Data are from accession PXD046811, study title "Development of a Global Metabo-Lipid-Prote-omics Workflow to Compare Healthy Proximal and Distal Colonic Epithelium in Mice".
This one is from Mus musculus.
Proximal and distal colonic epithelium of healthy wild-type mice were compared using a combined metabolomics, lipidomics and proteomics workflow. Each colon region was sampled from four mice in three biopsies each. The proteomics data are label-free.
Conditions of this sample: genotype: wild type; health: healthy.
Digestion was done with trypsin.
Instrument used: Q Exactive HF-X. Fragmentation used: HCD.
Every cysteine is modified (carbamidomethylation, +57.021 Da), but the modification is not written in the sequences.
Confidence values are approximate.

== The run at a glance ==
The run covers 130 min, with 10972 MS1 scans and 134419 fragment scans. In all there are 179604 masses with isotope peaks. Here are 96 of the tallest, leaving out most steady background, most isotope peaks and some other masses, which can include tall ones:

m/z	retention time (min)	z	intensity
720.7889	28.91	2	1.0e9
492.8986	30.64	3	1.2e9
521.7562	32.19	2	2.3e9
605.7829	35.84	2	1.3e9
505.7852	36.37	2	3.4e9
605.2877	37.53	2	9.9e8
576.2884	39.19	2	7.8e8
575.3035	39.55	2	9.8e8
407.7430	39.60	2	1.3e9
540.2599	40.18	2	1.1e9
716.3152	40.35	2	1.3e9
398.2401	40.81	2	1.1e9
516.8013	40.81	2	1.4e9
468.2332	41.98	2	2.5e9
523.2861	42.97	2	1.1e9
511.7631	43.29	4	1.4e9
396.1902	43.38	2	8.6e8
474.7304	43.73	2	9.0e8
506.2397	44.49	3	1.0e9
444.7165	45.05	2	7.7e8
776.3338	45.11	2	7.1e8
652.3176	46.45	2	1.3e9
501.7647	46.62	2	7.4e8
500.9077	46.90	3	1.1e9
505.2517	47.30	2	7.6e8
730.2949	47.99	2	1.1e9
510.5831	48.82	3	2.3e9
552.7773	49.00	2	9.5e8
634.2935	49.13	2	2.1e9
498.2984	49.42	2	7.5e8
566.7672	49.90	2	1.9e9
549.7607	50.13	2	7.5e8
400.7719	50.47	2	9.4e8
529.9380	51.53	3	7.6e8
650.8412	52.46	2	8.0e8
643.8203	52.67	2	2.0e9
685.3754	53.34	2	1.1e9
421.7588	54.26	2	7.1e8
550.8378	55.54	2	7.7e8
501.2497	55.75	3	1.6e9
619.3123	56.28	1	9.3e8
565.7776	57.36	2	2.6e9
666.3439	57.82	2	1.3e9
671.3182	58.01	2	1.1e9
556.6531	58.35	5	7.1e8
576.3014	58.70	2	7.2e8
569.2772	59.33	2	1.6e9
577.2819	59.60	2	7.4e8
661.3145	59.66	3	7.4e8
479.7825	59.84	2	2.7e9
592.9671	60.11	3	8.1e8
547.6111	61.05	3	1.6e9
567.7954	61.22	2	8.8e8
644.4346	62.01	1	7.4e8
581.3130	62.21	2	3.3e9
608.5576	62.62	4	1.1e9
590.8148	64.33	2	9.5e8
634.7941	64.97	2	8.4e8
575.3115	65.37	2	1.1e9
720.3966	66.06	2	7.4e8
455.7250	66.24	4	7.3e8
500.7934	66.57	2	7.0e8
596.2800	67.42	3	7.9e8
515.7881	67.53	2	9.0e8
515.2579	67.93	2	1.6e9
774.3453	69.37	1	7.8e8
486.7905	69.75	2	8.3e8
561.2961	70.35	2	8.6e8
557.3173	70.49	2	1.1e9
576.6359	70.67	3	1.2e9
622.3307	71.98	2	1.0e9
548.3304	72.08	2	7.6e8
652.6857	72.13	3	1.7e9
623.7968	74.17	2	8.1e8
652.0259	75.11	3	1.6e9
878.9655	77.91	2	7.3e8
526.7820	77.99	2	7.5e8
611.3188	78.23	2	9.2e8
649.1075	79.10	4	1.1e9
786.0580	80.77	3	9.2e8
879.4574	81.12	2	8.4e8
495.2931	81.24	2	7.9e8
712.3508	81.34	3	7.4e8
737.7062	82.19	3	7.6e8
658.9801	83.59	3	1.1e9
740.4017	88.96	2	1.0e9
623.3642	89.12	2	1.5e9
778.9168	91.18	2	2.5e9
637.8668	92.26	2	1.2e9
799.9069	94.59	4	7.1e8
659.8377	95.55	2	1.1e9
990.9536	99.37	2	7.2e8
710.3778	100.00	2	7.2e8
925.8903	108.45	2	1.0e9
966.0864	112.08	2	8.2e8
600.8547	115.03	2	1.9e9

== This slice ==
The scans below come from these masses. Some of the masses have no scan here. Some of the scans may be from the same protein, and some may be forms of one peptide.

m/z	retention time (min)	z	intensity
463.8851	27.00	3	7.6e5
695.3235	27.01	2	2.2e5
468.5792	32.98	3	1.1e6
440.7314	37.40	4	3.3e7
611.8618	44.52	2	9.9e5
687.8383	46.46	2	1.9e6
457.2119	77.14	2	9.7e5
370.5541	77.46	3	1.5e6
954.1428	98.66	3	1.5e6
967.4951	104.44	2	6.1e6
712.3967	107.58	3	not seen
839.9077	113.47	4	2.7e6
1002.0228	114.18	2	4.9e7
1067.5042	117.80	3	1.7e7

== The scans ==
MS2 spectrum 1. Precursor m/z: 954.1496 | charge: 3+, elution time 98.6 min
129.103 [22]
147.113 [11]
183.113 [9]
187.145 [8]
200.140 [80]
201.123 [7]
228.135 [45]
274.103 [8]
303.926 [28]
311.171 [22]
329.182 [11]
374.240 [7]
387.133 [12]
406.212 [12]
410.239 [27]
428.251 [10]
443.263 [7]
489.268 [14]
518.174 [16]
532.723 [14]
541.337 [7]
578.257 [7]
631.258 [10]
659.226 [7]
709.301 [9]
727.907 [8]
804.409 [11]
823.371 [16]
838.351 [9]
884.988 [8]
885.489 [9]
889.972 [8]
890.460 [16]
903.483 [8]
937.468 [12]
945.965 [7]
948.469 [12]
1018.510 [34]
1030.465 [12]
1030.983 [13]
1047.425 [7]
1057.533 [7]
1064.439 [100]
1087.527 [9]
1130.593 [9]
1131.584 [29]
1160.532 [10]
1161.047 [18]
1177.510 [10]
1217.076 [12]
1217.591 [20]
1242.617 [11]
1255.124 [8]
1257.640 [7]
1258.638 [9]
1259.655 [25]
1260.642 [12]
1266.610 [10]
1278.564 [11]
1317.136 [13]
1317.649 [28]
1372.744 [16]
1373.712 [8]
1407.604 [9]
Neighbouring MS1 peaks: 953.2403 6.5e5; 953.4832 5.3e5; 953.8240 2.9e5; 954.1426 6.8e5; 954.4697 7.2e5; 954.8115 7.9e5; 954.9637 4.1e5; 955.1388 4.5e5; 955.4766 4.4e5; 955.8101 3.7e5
Putative peptide: NITVLFLHCNKLETLPEEMGDMQK [probable, 90%]
Protein: Erbin (Erbin, Q80TH2)
Assignments:
  129.10 y1-H2O
  147.11 y1
  183.11 internal TV-H2O
  200.14 a2
  201.12 internal TV
  228.14 b2
  311.17 b3-H2O
  329.18 b3
  406.21 y3
  410.24 b4-H2O
  428.25 b4
  532.72 y9^2+
  541.34 b5
  578.26 y5
  709.30 y6
  838.35 y7
  889.97 b15-H2O^2+
  890.46 b15-NH3^2+
  948.47 parent-NH3^3+
  1030.47 y17^2+
  1047.43 y9-NH3
  1064.44 y9
  1160.53 y19^2+
  1177.51 y10
  1217.08 y20^2+
  1266.61 y21^2+
  1278.56 y11
  1317.14 y22^2+
  1317.65 y22^2+ isotope
  1373.71 y23^2+
  1407.60 y12

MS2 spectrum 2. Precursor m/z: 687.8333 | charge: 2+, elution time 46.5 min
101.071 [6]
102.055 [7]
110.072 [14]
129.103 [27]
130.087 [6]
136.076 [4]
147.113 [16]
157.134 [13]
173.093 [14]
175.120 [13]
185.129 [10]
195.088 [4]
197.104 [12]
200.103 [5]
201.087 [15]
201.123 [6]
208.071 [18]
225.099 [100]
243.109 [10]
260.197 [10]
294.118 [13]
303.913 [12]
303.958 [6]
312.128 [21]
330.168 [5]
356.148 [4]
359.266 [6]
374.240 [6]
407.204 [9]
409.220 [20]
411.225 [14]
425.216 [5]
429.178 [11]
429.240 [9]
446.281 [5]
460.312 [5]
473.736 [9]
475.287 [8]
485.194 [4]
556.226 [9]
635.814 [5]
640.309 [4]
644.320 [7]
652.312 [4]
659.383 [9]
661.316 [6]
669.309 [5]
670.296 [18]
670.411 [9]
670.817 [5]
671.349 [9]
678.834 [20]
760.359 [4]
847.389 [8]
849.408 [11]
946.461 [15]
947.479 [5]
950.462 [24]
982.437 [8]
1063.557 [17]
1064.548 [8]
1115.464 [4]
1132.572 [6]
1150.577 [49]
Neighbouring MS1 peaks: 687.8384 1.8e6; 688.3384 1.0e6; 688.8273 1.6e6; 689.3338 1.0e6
Putative peptide: SHSITNMETGGLK [probable, 90%]
Protein: Erbin (Erbin, Q80TH2)
Assignments:
  102.06 Imm-E
  110.07 Imm-H
  129.10 y1-H2O
  130.09 y1-NH3
  147.11 y1
  197.10 a2
  201.12 internal SI
  225.10 b2
  260.20 y2
  294.12 b3-H2O
  312.13 b3
  374.24 y4
  407.20 b4-H2O
  425.22 b4
  475.29 y5
  635.81 y12-NH3^2+
  640.31 b6
  644.32 y12^2+
  678.83 parent-H2O^2+
  849.41 y8
  950.46 y9
  1063.56 y10
  1115.46 b11
  1132.57 y11-H2O
  1150.58 y11

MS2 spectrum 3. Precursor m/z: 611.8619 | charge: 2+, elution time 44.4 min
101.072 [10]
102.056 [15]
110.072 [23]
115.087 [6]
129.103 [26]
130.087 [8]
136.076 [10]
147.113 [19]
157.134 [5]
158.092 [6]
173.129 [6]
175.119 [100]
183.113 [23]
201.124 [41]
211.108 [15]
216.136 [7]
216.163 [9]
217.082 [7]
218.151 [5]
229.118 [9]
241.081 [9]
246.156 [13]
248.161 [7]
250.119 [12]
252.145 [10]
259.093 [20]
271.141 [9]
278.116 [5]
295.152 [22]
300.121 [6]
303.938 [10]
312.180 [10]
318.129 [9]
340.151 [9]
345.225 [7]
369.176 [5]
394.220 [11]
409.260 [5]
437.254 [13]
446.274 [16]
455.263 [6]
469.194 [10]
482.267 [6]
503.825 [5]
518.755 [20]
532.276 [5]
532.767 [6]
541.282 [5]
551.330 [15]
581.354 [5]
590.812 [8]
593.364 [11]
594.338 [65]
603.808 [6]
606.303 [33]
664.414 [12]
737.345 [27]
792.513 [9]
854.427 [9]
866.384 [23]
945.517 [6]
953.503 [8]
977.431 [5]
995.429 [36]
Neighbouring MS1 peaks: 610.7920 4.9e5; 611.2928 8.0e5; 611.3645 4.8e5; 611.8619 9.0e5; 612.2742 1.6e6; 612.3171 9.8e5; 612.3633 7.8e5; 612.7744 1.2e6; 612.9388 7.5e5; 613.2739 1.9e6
Putative peptide: SETIKGPLHIK [probable, 90%]
Protein: Iron-sulfur cluster assembly factor IBA57, mitochondrial (Iba57, Q8CAK1)
Assignments:
  102.06 Imm-E
  110.07 Imm-H
  129.10 y1-H2O
  130.09 y1-NH3
  147.11 y1
  217.08 b2
  300.12 b3-H2O
  318.13 b3
  482.27 b9^2+
  503.83 y9^2+
  664.41 y6
  792.51 y7
  945.52 b9-H2O

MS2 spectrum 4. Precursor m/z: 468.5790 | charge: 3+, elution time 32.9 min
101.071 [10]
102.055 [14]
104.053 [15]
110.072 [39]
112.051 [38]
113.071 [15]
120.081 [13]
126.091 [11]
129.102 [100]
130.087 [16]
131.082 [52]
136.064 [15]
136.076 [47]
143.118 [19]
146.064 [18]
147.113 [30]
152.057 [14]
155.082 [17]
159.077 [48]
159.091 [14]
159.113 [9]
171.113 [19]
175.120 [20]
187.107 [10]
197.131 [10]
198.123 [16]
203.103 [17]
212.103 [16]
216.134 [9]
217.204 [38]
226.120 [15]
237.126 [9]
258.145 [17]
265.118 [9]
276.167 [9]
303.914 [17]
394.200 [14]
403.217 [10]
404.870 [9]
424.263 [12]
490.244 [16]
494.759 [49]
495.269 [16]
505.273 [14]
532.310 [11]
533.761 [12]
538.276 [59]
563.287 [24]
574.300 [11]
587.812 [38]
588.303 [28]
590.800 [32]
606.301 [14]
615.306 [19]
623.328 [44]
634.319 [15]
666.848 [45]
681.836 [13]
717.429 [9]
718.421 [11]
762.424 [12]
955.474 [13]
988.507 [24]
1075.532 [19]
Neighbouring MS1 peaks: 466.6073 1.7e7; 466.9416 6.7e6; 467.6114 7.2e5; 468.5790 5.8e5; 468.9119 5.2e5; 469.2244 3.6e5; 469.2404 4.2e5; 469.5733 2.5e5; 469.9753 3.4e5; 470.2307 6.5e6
Putative peptide: ASAVSPEKAPMTSK [secure, 99%]
Protein: Treacle protein (Tcof1, O08784)
Assignments:
  102.06 Imm-E
  104.05 Imm-M
  129.10 y1-H2O
  130.09 y1-NH3
  131.08 a2
  147.11 y1
  159.08 b2
  212.10 b3-H2O
  216.13 y2-H2O
  258.15 internal SAV
  494.76 y9^2+
  538.28 y10^2+
  563.29 y5
  587.81 y11^2+
  623.33 y12^2+
  634.32 y6
  666.85 y13^2+
  762.42 y7
  988.51 y9
  1075.53 y10

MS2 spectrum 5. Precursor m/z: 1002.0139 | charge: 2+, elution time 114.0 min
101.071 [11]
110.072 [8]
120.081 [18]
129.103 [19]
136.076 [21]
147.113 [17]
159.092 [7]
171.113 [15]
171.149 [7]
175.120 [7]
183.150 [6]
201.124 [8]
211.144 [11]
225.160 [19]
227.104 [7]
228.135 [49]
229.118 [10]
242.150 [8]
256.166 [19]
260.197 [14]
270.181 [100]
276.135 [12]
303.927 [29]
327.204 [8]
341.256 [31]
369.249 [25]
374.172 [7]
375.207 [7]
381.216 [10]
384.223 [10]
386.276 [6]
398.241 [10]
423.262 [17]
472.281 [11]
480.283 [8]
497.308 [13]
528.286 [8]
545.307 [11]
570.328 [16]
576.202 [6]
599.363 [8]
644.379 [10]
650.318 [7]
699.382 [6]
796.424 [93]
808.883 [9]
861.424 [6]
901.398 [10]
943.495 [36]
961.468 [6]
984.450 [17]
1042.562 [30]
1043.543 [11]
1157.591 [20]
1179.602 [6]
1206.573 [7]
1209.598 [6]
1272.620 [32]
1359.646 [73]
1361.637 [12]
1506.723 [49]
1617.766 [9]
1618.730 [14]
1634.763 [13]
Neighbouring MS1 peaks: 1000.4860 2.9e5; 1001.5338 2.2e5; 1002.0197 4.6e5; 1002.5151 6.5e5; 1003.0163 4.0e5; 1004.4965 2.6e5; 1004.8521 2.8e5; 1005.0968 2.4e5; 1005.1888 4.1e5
Putative peptide: unassigned
A peptide near this m/z would explain some peaks: IGVVQFSNDVFPEFYLK/2 at m/z 1001.52, with y1 147.11, b2 171.11, y2 260.20, b3 270.18, b4 369.25, y3 423.26, b5 497.31, y4 570.33, b6 644.38, y6 796.42, y7 943.50, y8 1042.56, y9 1157.59

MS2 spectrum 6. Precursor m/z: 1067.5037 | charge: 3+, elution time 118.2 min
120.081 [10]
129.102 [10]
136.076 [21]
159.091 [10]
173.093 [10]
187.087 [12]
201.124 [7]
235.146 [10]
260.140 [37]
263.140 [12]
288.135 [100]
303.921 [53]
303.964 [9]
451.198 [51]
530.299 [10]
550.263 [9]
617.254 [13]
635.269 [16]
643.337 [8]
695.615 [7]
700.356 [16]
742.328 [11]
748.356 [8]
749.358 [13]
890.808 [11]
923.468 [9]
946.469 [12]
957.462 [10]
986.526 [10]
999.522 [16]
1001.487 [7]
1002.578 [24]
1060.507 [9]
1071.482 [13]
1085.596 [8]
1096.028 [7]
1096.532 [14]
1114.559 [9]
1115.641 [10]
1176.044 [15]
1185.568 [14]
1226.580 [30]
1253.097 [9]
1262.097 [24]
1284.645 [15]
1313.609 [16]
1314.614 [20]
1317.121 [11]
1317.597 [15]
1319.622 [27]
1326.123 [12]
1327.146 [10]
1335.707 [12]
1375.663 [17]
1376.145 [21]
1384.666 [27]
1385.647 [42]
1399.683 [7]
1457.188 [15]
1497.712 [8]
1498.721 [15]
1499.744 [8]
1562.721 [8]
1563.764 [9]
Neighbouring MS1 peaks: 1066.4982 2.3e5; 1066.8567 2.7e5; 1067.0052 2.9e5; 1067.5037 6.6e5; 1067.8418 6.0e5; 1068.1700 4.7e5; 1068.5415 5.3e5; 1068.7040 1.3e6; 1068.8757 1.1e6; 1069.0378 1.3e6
Putative peptide: TWYVQATCATQGTGLYDGLDWLSHELSK [secure, 99%]
Protein: ADP-ribosylation factor 5 (Arf5, P84084)
Assignments:
  129.10 y1-H2O
  136.08 Imm-Y
  159.09 Imm-W
  201.12 internal LS
  260.14 a2
  263.14 internal YV
  288.14 b2
  451.20 b3
  550.26 b4
  700.36 y6
  749.36 b6
  999.52 y8
  1001.49 y18-NH3^2+
  1060.51 y19^2+
  1096.03 y20^2+
  1096.53 y9-H2O
  1114.56 y9
  1176.04 y21^2+
  1226.58 y22^2+
  1253.10 y23-H2O^2+
  1262.10 y23^2+
  1284.65 y11
  1317.12 y24-H2O^2+
  1317.60 y24-NH3^2+
  1326.12 y24^2+
  1375.66 y25^2+
  1399.68 y12
  1457.19 y26^2+
  1562.72 y13
Likely interfering peptide: TAFDEAIAELDTLSEESYK/2 at m/z 1066.50, with b2 173.09, b6 635.27, y6 742.33, y9 1071.48, y11 1313.61

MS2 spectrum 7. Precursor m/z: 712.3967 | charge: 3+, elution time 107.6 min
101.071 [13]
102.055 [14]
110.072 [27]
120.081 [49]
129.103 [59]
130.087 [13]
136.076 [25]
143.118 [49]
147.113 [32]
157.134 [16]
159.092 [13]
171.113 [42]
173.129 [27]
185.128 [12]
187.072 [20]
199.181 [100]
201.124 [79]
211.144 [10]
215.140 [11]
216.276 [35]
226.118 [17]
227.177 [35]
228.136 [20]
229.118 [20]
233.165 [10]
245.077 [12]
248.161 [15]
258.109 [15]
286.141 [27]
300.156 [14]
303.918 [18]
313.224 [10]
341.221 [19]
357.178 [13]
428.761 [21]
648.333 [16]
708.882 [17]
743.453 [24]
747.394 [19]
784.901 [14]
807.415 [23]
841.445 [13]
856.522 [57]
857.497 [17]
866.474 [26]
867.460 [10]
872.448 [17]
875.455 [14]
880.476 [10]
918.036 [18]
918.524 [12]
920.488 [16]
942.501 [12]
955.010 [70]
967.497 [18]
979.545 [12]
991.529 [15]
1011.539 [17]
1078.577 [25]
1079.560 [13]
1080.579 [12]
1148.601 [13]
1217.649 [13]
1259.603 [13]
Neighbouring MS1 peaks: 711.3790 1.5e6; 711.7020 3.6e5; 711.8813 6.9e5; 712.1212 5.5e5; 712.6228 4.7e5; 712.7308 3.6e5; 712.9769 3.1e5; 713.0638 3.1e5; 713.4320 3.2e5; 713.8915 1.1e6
Putative peptide: ILGGLLSTYHLSGDSLFLTK [secure, 99%]
Protein: Endoplasmic reticulum mannosyl-oligosaccharide 1,2-alpha-mannosidase (Man1b1, A2AJ15)
Assignments:
  110.07 Imm-H
  120.08 Imm-F
  129.10 y1-H2O
  130.09 y1-NH3
  136.08 Imm-Y
  147.11 y1
  199.18 a2
  227.18 b2
  228.14 internal LGG
  248.16 y2
  313.22 a4
  341.22 b4
  784.90 y14^2+
  841.45 y15^2+
  880.48 y8
  918.52 b9
  955.01 y18^2+
  967.50 y9
  1011.54 y19^2+
  1080.58 y10
  1217.65 y11

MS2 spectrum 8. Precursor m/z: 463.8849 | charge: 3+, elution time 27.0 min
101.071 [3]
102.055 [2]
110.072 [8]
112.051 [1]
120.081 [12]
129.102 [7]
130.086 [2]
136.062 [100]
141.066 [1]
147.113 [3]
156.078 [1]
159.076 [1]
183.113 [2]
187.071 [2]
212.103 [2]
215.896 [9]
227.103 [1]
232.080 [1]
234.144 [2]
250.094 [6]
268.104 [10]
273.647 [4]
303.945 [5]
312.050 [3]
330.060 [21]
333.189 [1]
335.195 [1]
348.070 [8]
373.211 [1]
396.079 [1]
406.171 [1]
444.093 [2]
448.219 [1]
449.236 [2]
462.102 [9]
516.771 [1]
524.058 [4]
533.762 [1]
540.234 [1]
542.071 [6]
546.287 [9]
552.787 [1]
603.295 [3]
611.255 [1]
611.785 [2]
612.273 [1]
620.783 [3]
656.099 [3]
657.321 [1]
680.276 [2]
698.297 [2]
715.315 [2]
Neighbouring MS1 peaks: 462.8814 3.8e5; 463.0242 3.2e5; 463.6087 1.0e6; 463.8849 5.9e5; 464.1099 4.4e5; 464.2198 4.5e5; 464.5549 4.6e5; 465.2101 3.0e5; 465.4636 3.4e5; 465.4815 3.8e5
Putative peptide: ENTHFSQPNSTK [probable, 90%]
Protein: Fragile X messenger ribonucleoprotein 1 (Fmr1, P35922)
Assignments:
  101.07 Imm-Q
  102.06 a1
  110.07 Imm-H
  120.08 Imm-F
  129.10 y1-H2O
  130.09 y1-NH3
  147.11 y1
  273.65 y5^2+
  335.20 y3
  449.24 y4
  546.29 y5
  611.26 b5-H2O
  657.32 y6-NH3
  698.30 b6-H2O

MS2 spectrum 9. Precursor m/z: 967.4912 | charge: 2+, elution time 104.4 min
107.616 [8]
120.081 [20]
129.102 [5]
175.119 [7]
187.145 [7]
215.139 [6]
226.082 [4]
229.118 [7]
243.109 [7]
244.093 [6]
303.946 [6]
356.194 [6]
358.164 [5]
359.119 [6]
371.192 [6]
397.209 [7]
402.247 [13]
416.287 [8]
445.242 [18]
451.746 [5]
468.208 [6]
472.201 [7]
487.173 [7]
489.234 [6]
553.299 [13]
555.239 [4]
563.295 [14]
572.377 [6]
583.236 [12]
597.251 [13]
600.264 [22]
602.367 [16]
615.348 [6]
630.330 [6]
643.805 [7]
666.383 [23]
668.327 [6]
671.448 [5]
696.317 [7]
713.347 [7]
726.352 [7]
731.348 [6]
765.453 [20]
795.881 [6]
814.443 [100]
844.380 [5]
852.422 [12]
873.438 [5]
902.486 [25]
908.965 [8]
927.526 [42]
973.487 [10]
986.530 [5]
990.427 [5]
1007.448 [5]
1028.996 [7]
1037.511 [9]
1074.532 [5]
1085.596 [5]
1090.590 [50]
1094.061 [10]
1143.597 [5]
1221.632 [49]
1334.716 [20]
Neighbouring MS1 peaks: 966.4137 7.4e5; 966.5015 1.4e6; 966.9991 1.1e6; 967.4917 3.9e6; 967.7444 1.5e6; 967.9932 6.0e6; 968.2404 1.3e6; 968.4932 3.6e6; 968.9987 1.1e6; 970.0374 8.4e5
Putative peptide: IDENQLMYLPDSIGGLR [secure, 99%]
Protein: Erbin (Erbin, Q80TH2)
Assignments:
  175.12 y1
  226.08 internal EN-H2O
  229.12 b2
  243.11 internal NQ
  244.09 internal EN
  356.19 internal NQL
  358.16 b3
  359.12 internal DEN
  402.25 y4
  472.20 b4
  489.23 internal YLPD
  583.24 b5-NH3
  600.26 b5
  602.37 y6
  696.32 b6-NH3
  713.35 b6
  814.44 y8
  844.38 b7
  927.53 y9
  990.43 b8-NH3
  1007.45 b8
  1090.59 y10
  1221.63 y11
  1334.72 y12

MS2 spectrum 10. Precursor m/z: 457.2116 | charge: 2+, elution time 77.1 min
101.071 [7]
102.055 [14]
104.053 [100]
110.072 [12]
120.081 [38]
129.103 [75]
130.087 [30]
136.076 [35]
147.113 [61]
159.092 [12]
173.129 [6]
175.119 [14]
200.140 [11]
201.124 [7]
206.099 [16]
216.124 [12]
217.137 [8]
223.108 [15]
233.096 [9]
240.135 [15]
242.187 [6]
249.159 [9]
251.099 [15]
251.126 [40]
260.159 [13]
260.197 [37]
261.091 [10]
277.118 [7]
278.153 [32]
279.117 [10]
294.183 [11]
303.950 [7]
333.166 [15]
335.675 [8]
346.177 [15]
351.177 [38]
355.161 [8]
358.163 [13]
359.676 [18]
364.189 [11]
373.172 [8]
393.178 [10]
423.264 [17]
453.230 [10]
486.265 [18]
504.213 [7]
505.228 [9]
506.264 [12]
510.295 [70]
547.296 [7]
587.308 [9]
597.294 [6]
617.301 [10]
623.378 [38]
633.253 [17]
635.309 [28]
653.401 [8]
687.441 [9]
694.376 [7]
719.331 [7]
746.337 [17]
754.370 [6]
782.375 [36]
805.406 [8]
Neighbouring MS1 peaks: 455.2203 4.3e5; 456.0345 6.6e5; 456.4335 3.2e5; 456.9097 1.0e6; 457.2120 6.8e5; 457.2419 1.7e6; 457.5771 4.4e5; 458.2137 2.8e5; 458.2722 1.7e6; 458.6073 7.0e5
Putative peptide: MFELDMK [secure, 99%]
Protein: Poly(A) polymerase alpha (Papola, Q61183)
Assignments:
  102.06 Imm-E
  104.05 Imm-M
  120.08 Imm-F
  129.10 y1-H2O
  130.09 y1-NH3
  147.11 y1
  278.15 y2
  279.12 b2
  358.16 internal ELD
  393.18 y3
  505.23 internal FELD
  506.26 y4
  617.30 y5-H2O
  635.31 y5
  782.38 y6

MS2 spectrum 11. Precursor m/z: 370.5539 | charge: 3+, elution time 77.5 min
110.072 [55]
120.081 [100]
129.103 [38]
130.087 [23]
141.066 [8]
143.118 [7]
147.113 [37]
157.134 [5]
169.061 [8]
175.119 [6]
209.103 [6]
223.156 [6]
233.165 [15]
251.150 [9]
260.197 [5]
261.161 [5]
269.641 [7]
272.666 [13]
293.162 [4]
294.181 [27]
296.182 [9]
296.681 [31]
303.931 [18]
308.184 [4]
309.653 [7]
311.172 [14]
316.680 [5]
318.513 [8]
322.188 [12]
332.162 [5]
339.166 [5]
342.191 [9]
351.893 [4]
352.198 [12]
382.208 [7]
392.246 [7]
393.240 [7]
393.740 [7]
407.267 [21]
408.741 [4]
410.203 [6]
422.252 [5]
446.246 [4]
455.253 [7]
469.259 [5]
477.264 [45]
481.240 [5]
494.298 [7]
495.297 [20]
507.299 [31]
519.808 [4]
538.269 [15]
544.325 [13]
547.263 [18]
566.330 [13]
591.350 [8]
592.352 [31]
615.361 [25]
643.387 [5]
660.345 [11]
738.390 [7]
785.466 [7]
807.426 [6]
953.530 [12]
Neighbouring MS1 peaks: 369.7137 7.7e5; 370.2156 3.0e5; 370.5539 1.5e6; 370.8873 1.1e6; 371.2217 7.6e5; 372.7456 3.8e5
Putative peptide: ALT[Dehydrated]GGIAHLFK [probable, 85%]
Protein: Dihydrolipoyl dehydrogenase, mitochondrial (Dld, O08749)
Assignments:
  110.07 Imm-H
  120.08 Imm-F
  129.10 y1-H2O
  130.09 y1-NH3
  141.07 internal T[Dehydrated]G
  147.11 y1
  157.13 a2
  209.10 internal AH
  223.16 internal HL-CO
  233.17 internal LF-CO
  251.15 internal HL
  261.16 internal LF
  272.67 y4^2+
  294.18 y2
  308.18 y5^2+
  311.17 internal LT[Dehydrated]GG
  322.19 internal IAH
  352.20 b8^2+
  382.21 b5
  393.24 y7^2+
  393.74 y7^2+ isotope
  407.27 y3
  408.74 b9^2+
  469.26 internal AHLF
  495.30 b6
  519.81 y10^2+
  544.33 y4
  566.33 b7
  615.36 y5
  785.47 y7

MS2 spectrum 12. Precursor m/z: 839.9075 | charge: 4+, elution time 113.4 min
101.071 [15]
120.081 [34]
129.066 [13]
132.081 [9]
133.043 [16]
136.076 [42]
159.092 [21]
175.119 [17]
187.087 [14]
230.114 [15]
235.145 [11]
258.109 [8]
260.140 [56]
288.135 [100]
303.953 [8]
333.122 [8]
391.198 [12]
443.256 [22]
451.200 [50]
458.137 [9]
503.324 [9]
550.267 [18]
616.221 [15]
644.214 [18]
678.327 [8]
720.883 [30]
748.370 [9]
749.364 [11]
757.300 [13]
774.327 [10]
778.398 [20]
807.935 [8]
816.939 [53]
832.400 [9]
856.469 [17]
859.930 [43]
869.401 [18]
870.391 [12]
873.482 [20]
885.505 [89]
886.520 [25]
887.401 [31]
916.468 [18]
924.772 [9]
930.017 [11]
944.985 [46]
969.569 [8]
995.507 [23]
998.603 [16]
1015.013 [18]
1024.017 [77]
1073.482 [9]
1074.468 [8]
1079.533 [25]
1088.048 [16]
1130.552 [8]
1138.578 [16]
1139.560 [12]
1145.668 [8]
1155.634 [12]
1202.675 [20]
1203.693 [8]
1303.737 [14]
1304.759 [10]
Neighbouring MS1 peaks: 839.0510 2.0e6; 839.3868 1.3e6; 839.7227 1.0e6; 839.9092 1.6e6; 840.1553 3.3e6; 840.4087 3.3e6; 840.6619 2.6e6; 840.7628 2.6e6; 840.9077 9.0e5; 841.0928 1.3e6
Compared with scan 6, the neutral mass is about 156.11 Da heavier. Shared peaks include scan 6's b2, b3, b4 and b6. Moved by the same mass, divided by the ion's charge: scan 6's y6 to 856.47 (y7 here), y8 to 1155.63 (y9 here), y19^2+ to 1138.58 (y20^2+ here).
Putative peptide: TWYVQATCATQGTGLYDGLDWLSHELSKR [secure, 99%]
Protein: ADP-ribosylation factor 5 (Arf5, P84084)
Assignments:
  101.07 Imm-Q
  133.04 Imm-C(cam)
  136.08 Imm-Y
  159.09 Imm-W
  175.12 y1
  230.11 internal TQ
  260.14 a2
  288.14 b2
  333.12 internal ATC
  391.20 internal YVQ
  451.20 b3
  550.27 b4
  678.33 b5
  720.88 y12^2+
  749.36 b6
  778.40 y13^2+
  832.40 b7-H2O
  856.47 y7
  859.93 y14^2+
  916.47 y15^2+
  944.99 y16^2+
  995.51 y17^2+
  1015.01 y18-H2O^2+
  1024.02 y18^2+
  1079.53 y19-NH3^2+
  1088.05 y19^2+
  1138.58 y20^2+
  1155.63 y9
Likely interfering peptide: QECGWLLPTMTGFLPADVKLDK/3 at m/z 840.43, with b2 258.11, b6 774.33, y8 885.51, y11 1202.68, y12 1303.74

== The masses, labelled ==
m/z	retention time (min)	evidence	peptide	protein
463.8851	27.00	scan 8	ENTHFSQPNSTK	Fmr1
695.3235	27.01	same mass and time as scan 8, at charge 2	ENTHFSQPNSTK	Fmr1
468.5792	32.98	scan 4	ASAVSPEKAPMTSK	Tcof1
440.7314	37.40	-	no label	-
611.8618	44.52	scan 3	SETIKGPLHIK	Iba57
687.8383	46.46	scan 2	SHSITNMETGGLK	Erbin
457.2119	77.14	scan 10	MFELDMK	Papola
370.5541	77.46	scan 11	ALT[Dehydrated]GGIAHLFK	Dld
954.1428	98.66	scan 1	NITVLFLHCNKLETLPEEMGDMQK	Erbin
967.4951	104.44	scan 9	IDENQLMYLPDSIGGLR	Erbin
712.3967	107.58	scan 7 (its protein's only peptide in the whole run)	ILGGLLSTYHLSGDSLFLTK	Man1b1 (rests on one peptide)
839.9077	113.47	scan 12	TWYVQATCATQGTGLYDGLDWLSHELSKR	Arf5
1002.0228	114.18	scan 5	no label	-
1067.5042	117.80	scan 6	TWYVQATCATQGTGLYDGLDWLSHELSK	Arf5

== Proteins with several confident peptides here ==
- Scans 1, 2 and 9: 3 peptides of Erbin (Erbin, Q80TH2). These scans cover residues 283-299, 346-369 and 867-879 of its 1402 residues.
- Scans 6 and 12: 2 peptides of ADP-ribosylation factor 5 (Arf5, P84084). These scans cover residues 152-180 of its 180 residues.